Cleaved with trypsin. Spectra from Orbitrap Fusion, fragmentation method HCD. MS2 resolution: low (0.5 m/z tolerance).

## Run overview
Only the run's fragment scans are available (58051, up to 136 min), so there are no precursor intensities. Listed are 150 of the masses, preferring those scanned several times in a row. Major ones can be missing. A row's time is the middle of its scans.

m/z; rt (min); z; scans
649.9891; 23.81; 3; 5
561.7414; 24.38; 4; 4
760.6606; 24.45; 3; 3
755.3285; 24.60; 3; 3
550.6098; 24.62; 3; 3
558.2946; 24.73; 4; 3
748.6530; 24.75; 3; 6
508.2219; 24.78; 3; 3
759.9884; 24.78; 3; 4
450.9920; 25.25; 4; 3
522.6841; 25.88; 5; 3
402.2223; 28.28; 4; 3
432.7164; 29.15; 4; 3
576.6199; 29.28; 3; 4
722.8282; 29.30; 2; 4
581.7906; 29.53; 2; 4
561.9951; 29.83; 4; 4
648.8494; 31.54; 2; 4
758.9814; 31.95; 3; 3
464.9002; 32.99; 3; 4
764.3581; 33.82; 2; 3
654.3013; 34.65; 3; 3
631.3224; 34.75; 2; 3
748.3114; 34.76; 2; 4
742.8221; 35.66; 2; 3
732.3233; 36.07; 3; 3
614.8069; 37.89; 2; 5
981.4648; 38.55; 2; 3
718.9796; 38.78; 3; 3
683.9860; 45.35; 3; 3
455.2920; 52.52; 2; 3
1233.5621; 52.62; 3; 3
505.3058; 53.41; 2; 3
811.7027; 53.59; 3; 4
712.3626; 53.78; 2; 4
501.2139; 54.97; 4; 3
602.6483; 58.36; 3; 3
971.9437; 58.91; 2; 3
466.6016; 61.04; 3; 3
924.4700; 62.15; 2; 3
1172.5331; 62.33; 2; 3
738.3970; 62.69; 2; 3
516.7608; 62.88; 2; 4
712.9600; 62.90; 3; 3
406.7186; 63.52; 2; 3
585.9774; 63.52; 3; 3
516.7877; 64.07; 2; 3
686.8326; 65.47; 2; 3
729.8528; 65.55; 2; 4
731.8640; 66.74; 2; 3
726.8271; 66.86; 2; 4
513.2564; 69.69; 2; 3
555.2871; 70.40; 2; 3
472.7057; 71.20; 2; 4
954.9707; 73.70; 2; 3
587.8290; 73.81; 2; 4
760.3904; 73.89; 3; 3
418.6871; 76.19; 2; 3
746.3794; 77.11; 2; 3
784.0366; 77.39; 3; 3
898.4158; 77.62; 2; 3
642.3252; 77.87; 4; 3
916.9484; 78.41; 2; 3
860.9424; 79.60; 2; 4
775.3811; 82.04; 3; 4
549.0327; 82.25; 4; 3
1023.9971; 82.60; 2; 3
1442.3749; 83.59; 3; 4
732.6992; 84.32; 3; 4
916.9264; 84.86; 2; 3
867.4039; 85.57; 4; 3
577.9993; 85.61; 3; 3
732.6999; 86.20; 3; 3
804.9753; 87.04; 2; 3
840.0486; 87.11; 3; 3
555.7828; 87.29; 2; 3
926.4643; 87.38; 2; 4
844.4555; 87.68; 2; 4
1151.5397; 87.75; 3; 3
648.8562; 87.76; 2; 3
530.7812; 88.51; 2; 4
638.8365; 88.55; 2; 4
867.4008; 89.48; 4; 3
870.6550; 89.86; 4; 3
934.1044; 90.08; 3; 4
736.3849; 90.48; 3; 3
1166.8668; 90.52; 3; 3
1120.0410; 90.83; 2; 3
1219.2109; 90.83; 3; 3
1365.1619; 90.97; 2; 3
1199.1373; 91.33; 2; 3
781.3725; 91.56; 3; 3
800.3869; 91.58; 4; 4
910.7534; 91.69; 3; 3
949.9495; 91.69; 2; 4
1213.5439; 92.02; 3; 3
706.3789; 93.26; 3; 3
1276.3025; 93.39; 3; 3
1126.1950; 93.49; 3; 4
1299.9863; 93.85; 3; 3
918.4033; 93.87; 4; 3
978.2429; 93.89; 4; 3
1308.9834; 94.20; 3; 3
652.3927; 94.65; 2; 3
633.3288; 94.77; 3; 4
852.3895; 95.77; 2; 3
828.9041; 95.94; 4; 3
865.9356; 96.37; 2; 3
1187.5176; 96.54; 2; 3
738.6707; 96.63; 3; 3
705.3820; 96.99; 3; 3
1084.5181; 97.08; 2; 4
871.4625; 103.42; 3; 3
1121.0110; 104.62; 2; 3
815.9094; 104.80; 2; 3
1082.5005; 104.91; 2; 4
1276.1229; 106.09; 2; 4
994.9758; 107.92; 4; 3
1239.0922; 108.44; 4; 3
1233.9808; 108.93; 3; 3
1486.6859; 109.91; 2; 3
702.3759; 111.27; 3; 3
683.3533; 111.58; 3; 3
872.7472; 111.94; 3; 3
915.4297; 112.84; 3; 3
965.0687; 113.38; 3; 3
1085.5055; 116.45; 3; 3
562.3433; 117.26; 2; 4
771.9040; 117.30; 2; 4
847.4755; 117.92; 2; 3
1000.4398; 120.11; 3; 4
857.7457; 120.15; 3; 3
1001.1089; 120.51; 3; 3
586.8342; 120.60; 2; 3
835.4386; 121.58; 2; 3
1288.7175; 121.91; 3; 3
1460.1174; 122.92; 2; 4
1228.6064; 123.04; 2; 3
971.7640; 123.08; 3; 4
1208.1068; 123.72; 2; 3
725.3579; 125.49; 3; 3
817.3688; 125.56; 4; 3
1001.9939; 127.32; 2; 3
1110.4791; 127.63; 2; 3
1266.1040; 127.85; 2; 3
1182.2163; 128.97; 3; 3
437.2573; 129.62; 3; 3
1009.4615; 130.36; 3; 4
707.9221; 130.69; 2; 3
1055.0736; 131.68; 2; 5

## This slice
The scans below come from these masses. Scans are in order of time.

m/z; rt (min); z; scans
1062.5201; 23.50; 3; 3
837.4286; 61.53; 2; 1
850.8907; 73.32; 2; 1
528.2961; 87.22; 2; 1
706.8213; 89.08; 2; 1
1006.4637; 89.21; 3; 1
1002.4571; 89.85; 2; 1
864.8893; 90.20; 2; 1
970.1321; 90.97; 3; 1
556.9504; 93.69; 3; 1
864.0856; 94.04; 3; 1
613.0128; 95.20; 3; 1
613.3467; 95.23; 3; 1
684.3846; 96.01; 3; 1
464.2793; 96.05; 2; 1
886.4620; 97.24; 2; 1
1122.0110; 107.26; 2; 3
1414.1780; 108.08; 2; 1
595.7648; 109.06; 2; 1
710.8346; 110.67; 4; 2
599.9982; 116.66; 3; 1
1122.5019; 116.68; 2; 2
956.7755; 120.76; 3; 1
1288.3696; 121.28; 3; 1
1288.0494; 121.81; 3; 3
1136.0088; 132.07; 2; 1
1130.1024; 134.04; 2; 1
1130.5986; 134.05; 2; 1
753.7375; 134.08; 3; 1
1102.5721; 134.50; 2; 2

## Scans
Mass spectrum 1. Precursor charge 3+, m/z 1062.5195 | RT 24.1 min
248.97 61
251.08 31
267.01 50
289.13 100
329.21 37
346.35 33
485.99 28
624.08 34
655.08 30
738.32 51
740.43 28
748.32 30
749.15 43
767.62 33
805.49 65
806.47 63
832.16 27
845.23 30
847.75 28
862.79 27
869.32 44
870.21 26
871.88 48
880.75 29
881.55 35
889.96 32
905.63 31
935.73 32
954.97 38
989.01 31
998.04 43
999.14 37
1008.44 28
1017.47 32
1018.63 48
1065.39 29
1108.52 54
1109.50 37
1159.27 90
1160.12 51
Assignments: no assignments
Candidate peptides: unidentified

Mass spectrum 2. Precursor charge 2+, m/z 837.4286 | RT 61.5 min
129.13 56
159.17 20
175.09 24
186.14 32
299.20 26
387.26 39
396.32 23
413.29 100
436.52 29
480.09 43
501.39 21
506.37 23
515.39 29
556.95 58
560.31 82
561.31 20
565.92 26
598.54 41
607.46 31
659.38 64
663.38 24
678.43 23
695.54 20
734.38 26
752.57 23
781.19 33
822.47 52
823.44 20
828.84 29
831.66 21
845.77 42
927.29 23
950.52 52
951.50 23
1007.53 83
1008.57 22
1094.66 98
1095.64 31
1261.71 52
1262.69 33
Assignments:
mz,ion
175.09,y1 +R
387.26,y3 +PD
734.38,y6 +SFL
950.52,y8 +DT
1261.71,y11 +PDV
752.57,y13^2+ +KN
781.19,y14^2+ +G
299.20,b3 +LGK
413.29,b4 +N
396.32,b4-17
607.46,b6-18
822.47,b8-17
823.44,b8-17 13C
951.50,y8 13C
1262.69,y11 13C
Candidate peptides:
#1 LGKNPDVDTSFLPDR: 99%

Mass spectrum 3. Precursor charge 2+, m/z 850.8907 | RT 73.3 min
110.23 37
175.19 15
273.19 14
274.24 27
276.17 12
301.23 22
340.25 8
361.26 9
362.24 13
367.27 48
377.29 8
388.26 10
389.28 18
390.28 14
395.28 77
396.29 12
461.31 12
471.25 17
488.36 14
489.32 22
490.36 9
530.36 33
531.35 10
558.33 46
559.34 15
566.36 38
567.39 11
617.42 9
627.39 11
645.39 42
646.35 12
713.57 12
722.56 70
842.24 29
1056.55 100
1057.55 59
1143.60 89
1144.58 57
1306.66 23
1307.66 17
Assignments:
mz,ion
175.19,y1 +R
274.24,y2 +V
566.36,y4 +YE
1056.55,y8
1143.60,y9 +S
1306.66,y10 +Y
722.56,y11^2+ +H
395.28,b4
558.33,b5 +Y
645.39,b6 +S
471.25,y7-18^2+
713.57,y11-18^2+
377.29,b4-18
627.39,b6-18
367.27,a4
530.36,a5
617.42,a6
842.24,precursor-18^2+
110.23,immonium H
396.29,b4 13C
559.34,b5 13C
567.39,y4 13C
646.35,b6 13C
1057.55,y8 13C
1144.58,y9 13C
1307.66,y10 13C
Candidate peptides:
#1 SGLHYSPMFDYEVR: 99%

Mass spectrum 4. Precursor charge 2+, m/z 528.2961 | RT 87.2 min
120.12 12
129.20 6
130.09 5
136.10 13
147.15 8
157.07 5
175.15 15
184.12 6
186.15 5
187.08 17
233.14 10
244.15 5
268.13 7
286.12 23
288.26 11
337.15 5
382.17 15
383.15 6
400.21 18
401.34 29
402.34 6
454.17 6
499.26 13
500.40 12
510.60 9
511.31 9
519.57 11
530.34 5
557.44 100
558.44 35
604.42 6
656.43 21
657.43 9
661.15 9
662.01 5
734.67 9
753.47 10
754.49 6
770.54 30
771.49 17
Assignments:
mz,ion
175.15,y1 +R
288.26,y2 +L
401.34,y3 +L
500.40,y4 +V
557.44,y5 +G
656.43,y6 +V
770.54,y7 +N
157.07,b2 +(+27.99)-AG
286.12,b3 +E
400.21,b4 +N
499.26,b5 +V
753.47,y7-17
268.13,b3-18
382.17,b4-18
129.20,a2
519.57,precursor-18^2+
402.34,y3 13C
558.44,y5 13C
657.43,y6 13C
754.49,y7-17 13C
771.49,y7 13C
Candidate peptides:
#1 (+27.99)-AGENVGVLLR: 85%

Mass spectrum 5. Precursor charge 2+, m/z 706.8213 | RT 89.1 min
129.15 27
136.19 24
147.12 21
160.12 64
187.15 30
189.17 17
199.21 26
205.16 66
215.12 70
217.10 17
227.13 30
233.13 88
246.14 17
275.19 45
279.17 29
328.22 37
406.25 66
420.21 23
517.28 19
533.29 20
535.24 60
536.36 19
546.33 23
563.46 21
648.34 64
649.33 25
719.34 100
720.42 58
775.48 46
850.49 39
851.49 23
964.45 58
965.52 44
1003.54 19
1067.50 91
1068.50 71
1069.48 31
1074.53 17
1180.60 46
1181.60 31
Assignments:
mz,ion
147.12,y1 +K
275.19,y3 +GA
406.25,y4 +M
535.24,y5 +E
648.34,y6 +I
719.34,y7 +A
850.49,y8 +M
964.45,y9 +N
1067.50,y10 +C
1180.60,y11 +L
233.13,b2 +MT
129.15,y1-18
517.28,y5-18
215.12,b2-18
328.22,b3-18
546.33,b5-17
205.16,a2
536.36,y5 13C
649.33,y6 13C
720.42,y7 13C
851.49,y8 13C
965.52,y9 13C
1068.50,y10 13C
1181.60,y11 13C
Candidate peptides:
#1 MTLCNMAIEMGAK: 90%

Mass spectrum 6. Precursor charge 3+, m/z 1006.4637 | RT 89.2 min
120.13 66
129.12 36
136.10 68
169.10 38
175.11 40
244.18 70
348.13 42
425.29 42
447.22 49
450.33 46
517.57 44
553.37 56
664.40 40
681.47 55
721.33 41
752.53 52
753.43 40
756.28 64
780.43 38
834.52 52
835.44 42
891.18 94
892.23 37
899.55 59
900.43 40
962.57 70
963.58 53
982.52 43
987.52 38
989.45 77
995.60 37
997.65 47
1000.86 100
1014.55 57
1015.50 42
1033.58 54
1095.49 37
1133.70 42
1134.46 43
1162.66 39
Assignments:
mz,ion
175.11,y1 +R
425.29,y3 +HL
553.37,y4 +Q
681.47,y5 +Q
752.53,y6 +A
899.55,y7 +F
450.33,y7^2+
1014.55,y8 +D
664.40,b6
721.33,b7 +G
834.52,b8 +L
962.57,b9 +Q
1033.58,b10 +A
517.57,b10^2+
1162.66,b11 +E
1133.70,b20^2+
1000.86,precursor-18^3+
120.13,immonium F
136.10,immonium Y
900.43,y7 13C
963.58,b9 13C
1015.50,y8 13C
Candidate peptides:
#1 KGDVYTGLQAETFSEDDFDFAQQHLR: 90%

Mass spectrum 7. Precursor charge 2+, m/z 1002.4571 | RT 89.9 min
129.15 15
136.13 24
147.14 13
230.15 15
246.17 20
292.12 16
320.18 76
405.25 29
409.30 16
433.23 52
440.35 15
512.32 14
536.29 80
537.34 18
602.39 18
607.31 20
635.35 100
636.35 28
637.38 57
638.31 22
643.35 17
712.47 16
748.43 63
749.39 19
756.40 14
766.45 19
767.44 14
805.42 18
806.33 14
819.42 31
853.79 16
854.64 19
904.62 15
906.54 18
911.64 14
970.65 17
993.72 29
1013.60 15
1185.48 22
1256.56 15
Assignments:
mz,ion
147.14,y1 +K
246.17,y2 +V
409.30,y3 +Y
637.38,y5 +PM
766.45,y6 +E
1185.48,y10
1256.56,y11 +A
911.64,y16^2+
320.18,b3 +[-17.0265]-QAH
433.23,b4 +L
536.29,b5 +C
635.35,b6 +V
748.43,b7 +L
819.42,b8 +A
906.54,b9 +S
129.15,y1-18
292.12,a3
405.25,a4
607.31,a6
993.72,precursor-18^2+
136.13,immonium Y
537.34,b5 13C
636.35,b6 13C
638.31,y5 13C
Candidate peptides:
#1 [-17.0265]-QAHLCVLASNCDEPMYVK: 90%

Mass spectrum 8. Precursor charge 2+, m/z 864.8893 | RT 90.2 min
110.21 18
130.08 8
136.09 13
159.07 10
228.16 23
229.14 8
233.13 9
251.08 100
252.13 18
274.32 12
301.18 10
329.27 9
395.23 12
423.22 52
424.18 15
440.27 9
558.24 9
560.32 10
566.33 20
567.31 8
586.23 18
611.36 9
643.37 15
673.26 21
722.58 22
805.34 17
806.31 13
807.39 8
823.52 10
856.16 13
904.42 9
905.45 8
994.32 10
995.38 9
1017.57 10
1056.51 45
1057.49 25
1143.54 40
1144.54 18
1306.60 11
Assignments:
mz,ion
274.32,y2 +VR
566.33,y4 +YE
1056.51,y8
1143.54,y9 +S
1306.60,y10 +Y
722.58,y11^2+ +H
423.22,b4
586.23,b5 +Y
673.26,b6 +S
395.23,a4
558.24,a5
856.16,precursor-18^2+
110.21,immonium H
136.09,immonium Y
424.18,b4 13C
567.31,y4 13C
1057.49,y8 13C
1144.54,y9 13C
Candidate peptides:
#1 (+27.99)-SGLHYSPMFDYEVR: 45%
#2 S(+27.99)GLHYSPMFDYEVR: 45%
Too few site-determining ions to place the modification firmly.

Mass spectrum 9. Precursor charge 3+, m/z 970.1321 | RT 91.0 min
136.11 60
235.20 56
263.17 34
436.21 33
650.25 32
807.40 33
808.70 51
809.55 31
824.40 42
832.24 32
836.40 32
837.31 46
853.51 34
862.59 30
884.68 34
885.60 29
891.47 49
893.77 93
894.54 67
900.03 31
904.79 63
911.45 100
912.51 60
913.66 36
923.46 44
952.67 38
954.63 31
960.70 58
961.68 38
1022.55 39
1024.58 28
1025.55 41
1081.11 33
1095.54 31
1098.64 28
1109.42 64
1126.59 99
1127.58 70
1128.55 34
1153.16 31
Assignments: no assignments
Candidate peptides: unassigned

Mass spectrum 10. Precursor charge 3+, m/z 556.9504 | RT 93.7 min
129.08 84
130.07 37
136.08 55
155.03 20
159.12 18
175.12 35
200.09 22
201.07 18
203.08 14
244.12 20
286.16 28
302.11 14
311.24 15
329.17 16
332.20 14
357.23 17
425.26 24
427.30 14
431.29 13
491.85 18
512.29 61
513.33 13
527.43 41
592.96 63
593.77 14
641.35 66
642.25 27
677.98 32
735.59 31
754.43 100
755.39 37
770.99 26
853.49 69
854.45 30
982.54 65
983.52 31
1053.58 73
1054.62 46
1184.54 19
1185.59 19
Assignments:
mz,ion
175.12,y1 +R
425.26,y3 +HI
512.29,y4 +S
641.35,y5 +E
754.43,y6 +L
853.49,y7 +V
982.54,y8 +E
491.85,y8^2+
1053.58,y9 +A
527.43,y9^2+
1184.54,y10 +M
592.96,y10^2+
677.98,y12^2+ +GL
735.59,y13^2+ +N(+0.98)
770.99,y14^2+ +A
129.08,b2 +GA
200.09,b3 +A
427.30,y7^2+ or y11-18^3+
513.33,y4 13C
642.25,y5 13C
755.39,y6 13C
854.45,y7 13C
983.52,y8 13C
1054.62,y9 13C
Candidate peptides:
#1 GAAN(+0.98)GLMAEVLESHIR: 95%

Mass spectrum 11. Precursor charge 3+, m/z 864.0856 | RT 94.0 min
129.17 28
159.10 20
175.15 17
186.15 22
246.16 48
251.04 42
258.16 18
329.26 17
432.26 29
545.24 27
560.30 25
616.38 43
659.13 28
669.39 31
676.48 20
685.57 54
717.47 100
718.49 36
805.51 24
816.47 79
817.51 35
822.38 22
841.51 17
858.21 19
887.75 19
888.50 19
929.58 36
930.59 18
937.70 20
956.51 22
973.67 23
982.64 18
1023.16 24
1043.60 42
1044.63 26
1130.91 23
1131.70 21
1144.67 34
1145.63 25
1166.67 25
Assignments:
mz,ion
175.15,y1 +R
246.16,y2 +A
432.26,y4 +AD
545.24,y5 +I
616.38,y6 +A
717.47,y7 +T
816.47,y8 +V
929.58,y9 +L
1043.60,y10 +N
1144.67,y11 +T
685.57,y14^2+ +PGA
669.39,b7
887.75,b19^2+
937.70,b20^2+ +V
676.48,y14-18^2+
956.51,b10-18
822.38,b18-18^2+
858.21,precursor-18^3+
718.49,y7 13C
817.51,y8 13C
930.59,y9 13C
1044.63,y10 13C
1145.63,y11 13C
Candidate peptides:
#1 TDGKPAVCMACSGPGATNLVTAIADAR: 90%

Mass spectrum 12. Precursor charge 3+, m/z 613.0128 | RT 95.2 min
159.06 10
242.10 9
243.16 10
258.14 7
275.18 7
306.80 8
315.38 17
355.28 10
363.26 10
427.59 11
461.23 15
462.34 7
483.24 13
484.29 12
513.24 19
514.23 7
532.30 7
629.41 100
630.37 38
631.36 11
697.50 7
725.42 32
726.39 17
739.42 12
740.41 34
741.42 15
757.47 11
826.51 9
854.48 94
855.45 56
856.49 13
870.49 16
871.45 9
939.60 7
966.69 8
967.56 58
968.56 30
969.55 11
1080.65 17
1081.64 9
Assignments:
mz,ion
275.18,y2 +QK
461.23,y3 +W
532.30,y4 +A
629.41,y5 +P
315.38,y5^2+
757.47,y6 +Q
870.49,y7 +L
513.24,b4
306.80,b5^2+ +V
725.42,b6 +I
363.26,b6^2+
854.48,b7 +E
967.56,b8 +L
1080.65,b9 +L
258.14,y2-17
739.42,y6-18
740.41,y6-17
966.69,y8-17
697.50,a6
939.60,a8
159.06,immonium W
630.37,y5 13C
726.39,b6 13C
741.42,y6-17 13C
855.45,b7 13C
871.45,y7 13C
968.56,b8 13C
1081.64,b9 13C
Candidate peptides:
#1 RLNEVIELLQPAWQK: 90%

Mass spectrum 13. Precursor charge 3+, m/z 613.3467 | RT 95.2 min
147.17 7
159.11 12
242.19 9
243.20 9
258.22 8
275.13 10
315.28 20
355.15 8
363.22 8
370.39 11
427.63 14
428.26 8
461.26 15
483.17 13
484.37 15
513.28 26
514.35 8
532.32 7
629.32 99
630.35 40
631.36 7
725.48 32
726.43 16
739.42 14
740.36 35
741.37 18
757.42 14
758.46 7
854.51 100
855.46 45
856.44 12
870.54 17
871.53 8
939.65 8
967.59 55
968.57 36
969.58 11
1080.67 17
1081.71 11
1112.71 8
Assignments:
mz,ion
147.17,y1 +K
275.13,y2 +Q
461.26,y3 +W
532.32,y4 +A
629.32,y5 +P
315.28,y5^2+
757.42,y6 +Q
870.54,y7 +L
1112.71,y9 +EL
513.28,b4
725.48,b6 +VI
363.22,b6^2+
854.51,b7 +E
427.63,b7^2+
967.59,b8 +L
484.37,b8^2+
1080.67,b9 +L
258.22,y2-17
739.42,y6-18
740.36,y6-17
242.19,a2
939.65,a8
159.11,immonium W
630.35,y5 13C
726.43,b6 13C
741.37,y6-17 13C
758.46,y6 13C
855.46,b7 13C
871.53,y7 13C
968.57,b8 13C
1081.71,b9 13C
Candidate peptides:
#1 RLNEVIELLQPAWQK via the M+1 peak: 90%

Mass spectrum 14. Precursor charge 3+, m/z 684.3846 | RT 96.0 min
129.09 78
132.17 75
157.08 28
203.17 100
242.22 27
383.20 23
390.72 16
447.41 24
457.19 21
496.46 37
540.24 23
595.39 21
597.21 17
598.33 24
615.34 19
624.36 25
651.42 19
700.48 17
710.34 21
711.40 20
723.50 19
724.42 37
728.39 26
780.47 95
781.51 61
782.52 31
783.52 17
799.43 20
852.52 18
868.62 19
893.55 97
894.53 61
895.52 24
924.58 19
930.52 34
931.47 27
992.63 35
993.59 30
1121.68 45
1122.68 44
Assignments:
mz,ion
132.17,y1 +L
203.17,y2 +A
930.52,y10
157.08,b2 +GV
651.42,b7
780.47,b8 +E
390.72,b8^2+
893.55,b9 +L
447.41,b9^2+
992.63,b10 +V
1121.68,b11 +E
868.62,b18^2+
723.50,b15-18^2+
129.09,a2
242.22,a3
781.51,b8 13C
894.53,b9 13C
Candidate peptides:
#1 GVLKPGVELVEPTSGNTGIAL: 90%

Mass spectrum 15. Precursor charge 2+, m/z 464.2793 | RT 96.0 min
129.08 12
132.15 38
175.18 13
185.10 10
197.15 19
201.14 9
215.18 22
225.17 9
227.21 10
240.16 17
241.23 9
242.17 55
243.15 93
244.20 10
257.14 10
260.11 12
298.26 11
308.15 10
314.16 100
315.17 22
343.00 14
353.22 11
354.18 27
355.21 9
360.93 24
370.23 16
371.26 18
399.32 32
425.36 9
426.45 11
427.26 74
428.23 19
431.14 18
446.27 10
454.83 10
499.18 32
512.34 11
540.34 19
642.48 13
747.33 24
Assignments:
mz,ion
132.15,y1 +L
260.11,y2 +Q
243.15,b2 +IE
314.16,b3 +A
427.26,b4 +L
540.34,b5 +I
242.17,y2-18
370.23,y3-18
225.17,b2-18
215.18,a2
512.34,a5
428.23,b4 13C
Candidate peptides:
#1 IEALIQQL: 99%

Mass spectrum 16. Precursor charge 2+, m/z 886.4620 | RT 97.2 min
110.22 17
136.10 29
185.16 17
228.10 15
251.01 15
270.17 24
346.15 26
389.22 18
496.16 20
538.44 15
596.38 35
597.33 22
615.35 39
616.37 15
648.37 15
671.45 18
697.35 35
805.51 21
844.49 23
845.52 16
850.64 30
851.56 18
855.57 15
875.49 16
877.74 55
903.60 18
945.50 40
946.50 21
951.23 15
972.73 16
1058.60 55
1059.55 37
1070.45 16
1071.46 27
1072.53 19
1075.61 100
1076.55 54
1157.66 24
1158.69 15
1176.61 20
Assignments:
mz,ion
844.49,y8
945.50,y9 +T
1058.60,y10 +L
1157.66,y11 +V
389.22,b4
228.10,y2-18
185.16,b2-18
615.35,y6 or b6
877.74,precursor-18^2+
946.50,y9 13C
1059.55,y10 13C
1158.69,y11 13C
Candidate peptides:
#1 DSEGLLVLTNDGALQAR: 90%

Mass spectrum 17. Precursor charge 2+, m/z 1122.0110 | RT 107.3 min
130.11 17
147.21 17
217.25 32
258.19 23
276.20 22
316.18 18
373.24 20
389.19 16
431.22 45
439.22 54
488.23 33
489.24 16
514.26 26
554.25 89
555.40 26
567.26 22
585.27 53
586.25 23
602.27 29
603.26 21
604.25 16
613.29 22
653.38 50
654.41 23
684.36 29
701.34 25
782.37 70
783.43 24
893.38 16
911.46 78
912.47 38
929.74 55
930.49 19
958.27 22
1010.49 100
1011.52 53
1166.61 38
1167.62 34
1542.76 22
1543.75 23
Assignments:
mz,ion
147.21,y1 +K
276.20,y2 +E
439.22,y3 +Y
554.25,y4 +D
653.38,y5 +V
782.37,y6 +E
911.46,y7 +E
1010.49,y8 +V
1166.61,y10 +GV
1542.76,y13 +DFN
929.74,y16^2+ +PFA
958.27,y17^2+ +G
701.34,b7
130.11,y1-17
258.19,y2-18
893.38,y7-18
613.29,b6-17
684.36,b7-17
602.27,a6
555.40,y4 13C
654.41,y5 13C
783.43,y6 13C
912.47,y7 13C
1011.52,y8 13C
1167.62,y10 13C
1543.75,y13 13C
Candidate peptides:
#1 VNDGPFADFNGVVEEVDYEK: 99%

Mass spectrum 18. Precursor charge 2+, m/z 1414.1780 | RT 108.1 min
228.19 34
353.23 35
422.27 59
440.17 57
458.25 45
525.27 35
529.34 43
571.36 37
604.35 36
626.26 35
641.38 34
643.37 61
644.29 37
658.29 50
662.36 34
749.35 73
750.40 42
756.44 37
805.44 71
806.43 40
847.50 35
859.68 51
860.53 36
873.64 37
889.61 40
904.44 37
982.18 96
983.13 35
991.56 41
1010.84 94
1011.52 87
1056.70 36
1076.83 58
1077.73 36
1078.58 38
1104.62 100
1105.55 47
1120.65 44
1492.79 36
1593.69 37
Assignments:
mz,ion
604.35,y5
847.50,y8 +ATA
1104.62,y11 +GSL
1492.79,y15
904.44,b9
458.25,b5-18
1105.55,y11 13C
Candidate peptides:
#1 EMASGLSMPVGFKN(+0.98)GTDGSLATAINAMR: 70%

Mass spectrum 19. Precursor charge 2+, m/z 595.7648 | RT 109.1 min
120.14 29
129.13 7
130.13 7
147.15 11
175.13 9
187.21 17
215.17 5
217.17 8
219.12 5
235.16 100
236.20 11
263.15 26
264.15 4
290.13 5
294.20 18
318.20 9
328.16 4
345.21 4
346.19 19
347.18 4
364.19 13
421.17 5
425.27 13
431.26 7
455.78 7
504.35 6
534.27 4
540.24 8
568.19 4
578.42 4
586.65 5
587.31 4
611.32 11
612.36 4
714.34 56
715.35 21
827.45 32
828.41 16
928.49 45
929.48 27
Assignments:
mz,ion
147.15,y1 +K
294.20,y2 +F
425.27,y3 +M
540.24,y4 +D
611.32,y5 +A
714.34,y6 +C
827.45,y7 +L
928.49,y8 +T
263.15,b2 +DF
364.19,b3 +T
129.13,y1-18
130.13,y1-17
455.78,y8-18^2+
346.19,b3-18
235.16,a2
120.14,immonium F
612.36,y5 13C
715.35,y6 13C
828.41,y7 13C
929.48,y8 13C
Candidate peptides:
#1 DFTLCADMFK: 90%

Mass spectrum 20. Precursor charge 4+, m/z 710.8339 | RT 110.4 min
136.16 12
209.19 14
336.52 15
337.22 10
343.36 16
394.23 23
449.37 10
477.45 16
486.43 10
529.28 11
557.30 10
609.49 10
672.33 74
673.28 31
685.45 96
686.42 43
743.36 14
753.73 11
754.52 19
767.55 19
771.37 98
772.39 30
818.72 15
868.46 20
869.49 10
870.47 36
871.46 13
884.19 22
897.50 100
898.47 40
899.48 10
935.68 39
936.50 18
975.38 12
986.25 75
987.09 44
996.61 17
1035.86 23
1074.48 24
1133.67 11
Assignments:
mz,ion
685.45,y6
343.36,y6^2+
897.50,y8 +PD
449.37,y8^2+
996.61,y9 +V
1133.67,y10 +H
818.72,y14^2+
884.19,y15^2+ +M
935.68,y16^2+ +C
986.25,y17^2+ +T
1035.86,y18^2+ +V
209.19,b2 +HA
394.23,b4 +GQ
557.30,b5 +Y
672.33,b6 +D
771.37,b7 +V
870.47,b8 +V
486.43,b9^2+ +T
1074.48,b10 +C
529.28,a5
743.36,a7
136.16,immonium Y
673.28,b6 13C
686.42,y6 13C
772.39,b7 13C
871.46,b8 13C
898.47,y8 13C
Candidate peptides:
#1 HAGQYDVVTCMEMLEHVPDPQSVVR: 90%

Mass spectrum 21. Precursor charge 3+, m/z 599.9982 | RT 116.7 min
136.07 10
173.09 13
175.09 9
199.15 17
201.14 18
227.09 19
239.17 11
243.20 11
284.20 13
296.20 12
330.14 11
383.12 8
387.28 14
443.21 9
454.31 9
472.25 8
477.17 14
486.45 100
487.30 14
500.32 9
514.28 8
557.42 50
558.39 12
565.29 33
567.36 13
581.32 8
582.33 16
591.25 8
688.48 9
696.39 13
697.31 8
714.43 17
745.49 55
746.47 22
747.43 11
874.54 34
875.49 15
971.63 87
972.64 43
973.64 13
Assignments:
mz,ion
175.09,y1 +R
387.28,y3 +IV
500.32,y4 +L
557.42,y5 +G
688.48,y6 +M
745.49,y7 +G
874.54,y8 +E
971.63,y9 +P
486.45,y9^2+
201.14,b2 +EA
472.25,b5 +LAS
714.43,b7 +LE
296.20,b3-18
567.36,b6-18
696.39,b7-18
173.09,a2
558.39,y5 13C
697.31,b7-18 13C
746.47,y7 13C
875.49,y8 13C
972.64,y9 13C
Candidate peptides:
#1 EALASLELPEGMGLIVR: 99%

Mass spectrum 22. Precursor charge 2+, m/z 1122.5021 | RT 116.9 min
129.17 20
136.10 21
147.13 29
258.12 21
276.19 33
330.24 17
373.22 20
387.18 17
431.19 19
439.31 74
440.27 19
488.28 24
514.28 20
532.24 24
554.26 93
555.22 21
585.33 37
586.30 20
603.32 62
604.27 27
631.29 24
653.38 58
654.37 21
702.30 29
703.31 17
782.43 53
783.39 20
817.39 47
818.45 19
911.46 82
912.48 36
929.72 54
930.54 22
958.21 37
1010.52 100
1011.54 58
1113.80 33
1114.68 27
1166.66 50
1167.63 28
Compared with scan 17, this peptide measures about 0.98 Da heavier. Shared peaks include that scan's y4, y5, y6, y7, y8, y10, y16^2+ and y17^2+.
Assignments:
mz,ion
147.13,y1 +K
276.19,y2 +E
439.31,y3 +Y
554.26,y4 +D
653.38,y5 +V
782.43,y6 +E
911.46,y7 +E
1010.52,y8 +V
1166.66,y10 +GV
929.72,y16^2+
958.21,y17^2+ +G
330.24,b3 +VN(+0.98)D
387.18,b4 +G
631.29,b6 +PF
702.30,b7 +A
817.39,b8 +D
129.17,y1-18
258.12,y2-18
603.32,a6
1113.80,precursor-18^2+
136.10,immonium Y
440.27,y3 13C
555.22,y4 13C
654.37,y5 13C
783.39,y6 13C
818.45,b8 13C
912.48,y7 13C
1011.54,y8 13C
1167.63,y10 13C
Candidate peptides:
#1 VN(+0.98)DGPFADFNGVVEEVDYEK: 95%

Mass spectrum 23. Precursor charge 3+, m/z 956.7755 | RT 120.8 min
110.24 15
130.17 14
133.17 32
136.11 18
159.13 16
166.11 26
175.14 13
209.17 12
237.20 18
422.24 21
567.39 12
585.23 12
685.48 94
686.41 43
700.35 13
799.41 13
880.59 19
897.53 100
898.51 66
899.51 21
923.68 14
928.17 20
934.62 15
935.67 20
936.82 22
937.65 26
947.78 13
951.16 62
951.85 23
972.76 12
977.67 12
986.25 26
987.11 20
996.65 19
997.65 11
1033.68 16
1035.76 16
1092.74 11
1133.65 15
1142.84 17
Assignments:
mz,ion
175.14,y1 +R
685.48,y6
897.53,y8 +PD
996.65,y9 +V
1133.65,y10 +H
935.67,y16^2+
986.25,y17^2+ +T
1035.76,y18^2+ +V
1142.84,y20^2+ +DV
166.11,b1 +[+27.9949]-H
237.20,b2 +A
422.24,b4 +GQ
585.23,b5 +Y
700.35,b6 +D
799.41,b7 +V
936.82,b16^2+
1092.74,b19^2+ +VPD
928.17,b16-18^2+
209.17,a2
567.39,y10^2+ or b5-18
880.59,y8-17 or b8-18
977.67,b17-18^2+ or y17-17^2+
951.16,precursor-18^3+
136.11,immonium Y
686.41,y6 13C
997.65,y9 13C
Candidate peptides:
#1 [+27.9949]-HAGQYDVVTCMEMLEHVPDPQSVVR: 35%

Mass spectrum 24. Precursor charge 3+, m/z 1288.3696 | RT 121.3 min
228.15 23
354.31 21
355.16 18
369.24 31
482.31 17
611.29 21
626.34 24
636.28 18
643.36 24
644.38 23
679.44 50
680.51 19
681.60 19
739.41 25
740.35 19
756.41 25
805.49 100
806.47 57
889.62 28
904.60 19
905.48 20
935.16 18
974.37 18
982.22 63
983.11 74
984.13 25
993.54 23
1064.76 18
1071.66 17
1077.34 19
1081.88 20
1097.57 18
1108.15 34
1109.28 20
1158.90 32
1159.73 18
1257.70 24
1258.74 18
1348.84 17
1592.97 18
Assignments:
mz,ion
369.24,y3 +PPR
482.31,y4 +L
611.29,y5 +E
805.49,y7 +PP
1257.70,y13
1081.88,y22^2+
935.16,b20^2+
1097.57,b23^2+ +N(+0.98)PL
1071.66,y11-18
806.47,y7 13C
Candidate peptides:
#1 KPGILGDSPLGALQPGAQPAN(+0.98)PLLGELPAGGGLPPELPPR: 35%
#2 KPGILGDSPLGALQ(+0.98)PGAQPANPLLGELPAGGGLPPELPPR: 20%
#3 KPGILGDSPLGALQPGAQ(+0.98)PANPLLGELPAGGGLPPELPPR: 10%
Too few site-determining ions to place the modification firmly.

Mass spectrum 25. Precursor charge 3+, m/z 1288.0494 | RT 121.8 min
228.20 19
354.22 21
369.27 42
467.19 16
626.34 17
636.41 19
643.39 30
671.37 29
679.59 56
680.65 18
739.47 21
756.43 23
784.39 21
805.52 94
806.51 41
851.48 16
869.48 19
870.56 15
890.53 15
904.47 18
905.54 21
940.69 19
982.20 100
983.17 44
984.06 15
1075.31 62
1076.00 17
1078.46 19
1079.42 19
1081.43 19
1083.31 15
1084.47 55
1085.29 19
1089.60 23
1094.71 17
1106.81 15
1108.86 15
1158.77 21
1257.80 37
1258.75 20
Assignments:
mz,ion
369.27,y3 +PPR
805.52,y7
1089.60,y11
1257.80,y13 +PA
940.69,y19^2+
1106.81,b12
806.51,y7 13C
1258.75,y13 13C
Candidate peptides:
#1 KPGILGDSPLGALQPGAQPANPLLGELPAGGGLPPELPPR: 60%

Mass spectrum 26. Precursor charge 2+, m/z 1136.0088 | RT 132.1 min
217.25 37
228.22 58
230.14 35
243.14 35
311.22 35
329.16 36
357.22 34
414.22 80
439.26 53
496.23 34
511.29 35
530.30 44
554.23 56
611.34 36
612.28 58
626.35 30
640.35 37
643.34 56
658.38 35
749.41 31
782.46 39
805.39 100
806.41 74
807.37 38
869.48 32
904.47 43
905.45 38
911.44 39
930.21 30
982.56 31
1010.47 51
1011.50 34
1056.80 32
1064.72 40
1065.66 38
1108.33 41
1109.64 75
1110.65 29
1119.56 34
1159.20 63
Against scan 17, the neutral mass is about 28.00 Da heavier. Shared peaks include that scan's y3, y4, y6, y7 and y8.
Assignments:
mz,ion
439.26,y3 +YEK
554.23,y4 +D
782.46,y6 +EV
911.44,y7 +E
1010.47,y8 +V
1109.64,y9 +V
357.22,b3 +(+27.99)-VND
414.22,b4 +G
511.29,b5 +P
658.38,b6 +F
640.35,b6-18
329.16,a3
1011.50,y8 13C
1110.65,y9 13C
Candidate peptides:
#1 (+27.99)-VNDGPFADFNGVVEEVDYEK: 90%

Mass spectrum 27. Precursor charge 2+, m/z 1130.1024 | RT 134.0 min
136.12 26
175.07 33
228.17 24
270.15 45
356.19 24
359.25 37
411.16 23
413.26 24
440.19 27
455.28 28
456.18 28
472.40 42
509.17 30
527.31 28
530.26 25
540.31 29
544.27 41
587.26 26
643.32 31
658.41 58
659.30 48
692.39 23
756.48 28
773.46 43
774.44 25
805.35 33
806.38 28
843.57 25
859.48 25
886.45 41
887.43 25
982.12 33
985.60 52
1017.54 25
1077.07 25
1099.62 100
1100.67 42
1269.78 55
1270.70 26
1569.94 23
Assignments:
mz,ion
175.07,y1 +R
472.40,y4 +IIA
587.26,y5 +D
658.41,y6 +A
773.46,y7 +D
886.45,y8 +I
985.60,y9 +V
1099.62,y10 +N
1269.78,y12 +GI
692.39,y13^2+ +L
544.27,b6
228.17,y2-18
756.48,y7-17
270.15,b3-18
527.31,b6-17
859.48,b9-18
359.25,y3 or b4
455.28,b5-18 or y4-17
774.44,y7 13C
887.43,y8 13C
1100.67,y10 13C
1270.70,y12 13C
Candidate peptides:
#1 STVANAFADLGINVIDADIIAR: 99%

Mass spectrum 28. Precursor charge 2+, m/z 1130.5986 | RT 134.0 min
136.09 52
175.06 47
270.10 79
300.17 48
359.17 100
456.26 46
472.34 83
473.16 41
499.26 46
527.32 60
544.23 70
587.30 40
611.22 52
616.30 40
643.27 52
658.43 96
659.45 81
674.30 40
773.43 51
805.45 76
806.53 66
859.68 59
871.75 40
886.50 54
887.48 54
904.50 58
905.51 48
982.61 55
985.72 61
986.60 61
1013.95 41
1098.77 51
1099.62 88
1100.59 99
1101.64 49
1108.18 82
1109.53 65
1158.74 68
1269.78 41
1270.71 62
Against scan 27, this peptide measures about 0.99 Da heavier. The peaks in common include scan 27's b6, y1, y4, y5, y6, y7 and y8.
Assignments:
mz,ion
175.06,y1 +R
472.34,y4 +IIA
587.30,y5 +D
658.43,y6 +A
773.43,y7 +D
886.50,y8 +I
1100.59,y10 +N(+0.98)V
1270.71,y12 +GI
544.23,b6
270.10,b3-18
674.30,b7-17
359.17,b4 or y3
1101.64,y10 13C
Candidate peptides:
#1 STVANAFADLGIN(+0.98)VIDADIIAR: 60%
#2 STVANAFADLGINVIDADIIAR via the M+1 peak: 30%
The extra dalton could be deamidation or an isotope peak.

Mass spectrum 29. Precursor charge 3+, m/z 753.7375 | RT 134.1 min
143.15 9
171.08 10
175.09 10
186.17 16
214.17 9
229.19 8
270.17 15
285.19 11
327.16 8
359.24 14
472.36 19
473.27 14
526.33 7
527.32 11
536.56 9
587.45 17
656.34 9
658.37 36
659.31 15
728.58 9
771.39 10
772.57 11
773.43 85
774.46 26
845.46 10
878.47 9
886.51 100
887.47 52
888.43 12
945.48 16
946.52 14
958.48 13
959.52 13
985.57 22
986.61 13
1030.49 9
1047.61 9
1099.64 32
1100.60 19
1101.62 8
The same neutral mass as scan 27, in a different charge state and at about the same time. The peaks in common include scan 27's y1, y4, y5, y6, y7, y8, y9 and y10.
Assignments:
mz,ion
175.09,y1 +R
472.36,y4 +IIA
587.45,y5 +D
658.37,y6 +A
773.43,y7 +D
886.51,y8 +I
985.57,y9 +V
1099.64,y10 +N
1047.61,b11
229.19,y2-17
171.08,b2-18
270.17,b3-18
526.33,b6-18
527.32,b6-17
1030.49,b11-17
359.24,y3 or b4
659.31,y6 13C
774.46,y7 13C
887.47,y8 13C
1100.60,y10 13C
Candidate peptides:
#1 STVANAFADLGINVIDADIIAR: 99%

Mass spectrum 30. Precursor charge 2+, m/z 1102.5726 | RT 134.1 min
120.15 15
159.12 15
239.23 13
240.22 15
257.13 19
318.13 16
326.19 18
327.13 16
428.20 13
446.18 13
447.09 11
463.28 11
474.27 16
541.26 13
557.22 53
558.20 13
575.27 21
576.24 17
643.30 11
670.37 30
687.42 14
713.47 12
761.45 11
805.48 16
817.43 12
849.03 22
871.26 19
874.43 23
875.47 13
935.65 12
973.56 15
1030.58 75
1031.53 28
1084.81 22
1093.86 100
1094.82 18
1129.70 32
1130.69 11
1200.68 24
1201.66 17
Assignments:
mz,ion
318.13,y2 +WL
761.45,y6
973.56,y8 +VI
1030.58,y9 +G
1129.70,y10 +V
1200.68,y11 +A
257.13,b2 +QQ
239.23,b2-18
240.22,b2-17
326.19,b3-18
474.27,b4-17
575.27,b5-17
687.42,b6-18
817.43,b7-17
463.28,a4
874.43,y7 or b8-17
1093.86,precursor-18^2+
120.15,immonium F
159.12,immonium W
1031.53,y9 13C
1130.69,y10 13C
1201.66,y11 13C
Candidate peptides:
#1 QQSFTIEGLAVGVIRN(+0.98)GDWL: 90%

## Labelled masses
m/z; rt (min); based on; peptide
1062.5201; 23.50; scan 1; unassigned
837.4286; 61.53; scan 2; LGKNPDVDTSFLPDR
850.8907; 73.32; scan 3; SGLHYSPMFDYEVR
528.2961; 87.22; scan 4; (+27.99)-AGENVGVLLR
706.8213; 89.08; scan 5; MTLCNMAIEMGAK
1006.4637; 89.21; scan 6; KGDVYTGLQAETFSEDDFDFAQQHLR
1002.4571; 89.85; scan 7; [-17.0265]-QAHLCVLASNCDEPMYVK
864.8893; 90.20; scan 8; (+27.99)-SGLHYSPMFDYEVR (site uncertain)
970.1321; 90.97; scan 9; unassigned
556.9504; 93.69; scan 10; GAAN(+0.98)GLMAEVLESHIR
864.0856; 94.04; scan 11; TDGKPAVCMACSGPGATNLVTAIADAR
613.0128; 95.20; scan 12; RLNEVIELLQPAWQK
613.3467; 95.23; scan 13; RLNEVIELLQPAWQK via the M+1 peak
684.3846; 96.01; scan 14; GVLKPGVELVEPTSGNTGIAL
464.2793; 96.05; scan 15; IEALIQQL
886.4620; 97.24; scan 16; DSEGLLVLTNDGALQAR
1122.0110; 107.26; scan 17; VNDGPFADFNGVVEEVDYEK
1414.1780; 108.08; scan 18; EMASGLSMPVGFKN(+0.98)GTDGSLATAINAMR (uncertain)
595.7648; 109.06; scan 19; DFTLCADMFK
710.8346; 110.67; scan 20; HAGQYDVVTCMEMLEHVPDPQSVVR
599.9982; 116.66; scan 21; EALASLELPEGMGLIVR
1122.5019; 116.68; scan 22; VN(+0.98)DGPFADFNGVVEEVDYEK
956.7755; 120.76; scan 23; [+27.9949]-HAGQYDVVTCMEMLEHVPDPQSVVR (only a guess)
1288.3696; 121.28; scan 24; KPGILGDSPLGALQPGAQPAN(+0.98)PLLGELPAGGGLPPELPPR (only a guess)
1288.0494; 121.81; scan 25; KPGILGDSPLGALQPGAQPANPLLGELPAGGGLPPELPPR (uncertain)
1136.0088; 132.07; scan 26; (+27.99)-VNDGPFADFNGVVEEVDYEK
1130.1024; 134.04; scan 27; STVANAFADLGINVIDADIIAR
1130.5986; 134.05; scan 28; STVANAFADLGIN(+0.98)VIDADIIAR (uncertain)
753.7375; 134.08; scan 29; STVANAFADLGINVIDADIIAR
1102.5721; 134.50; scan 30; QQSFTIEGLAVGVIRN(+0.98)GDWL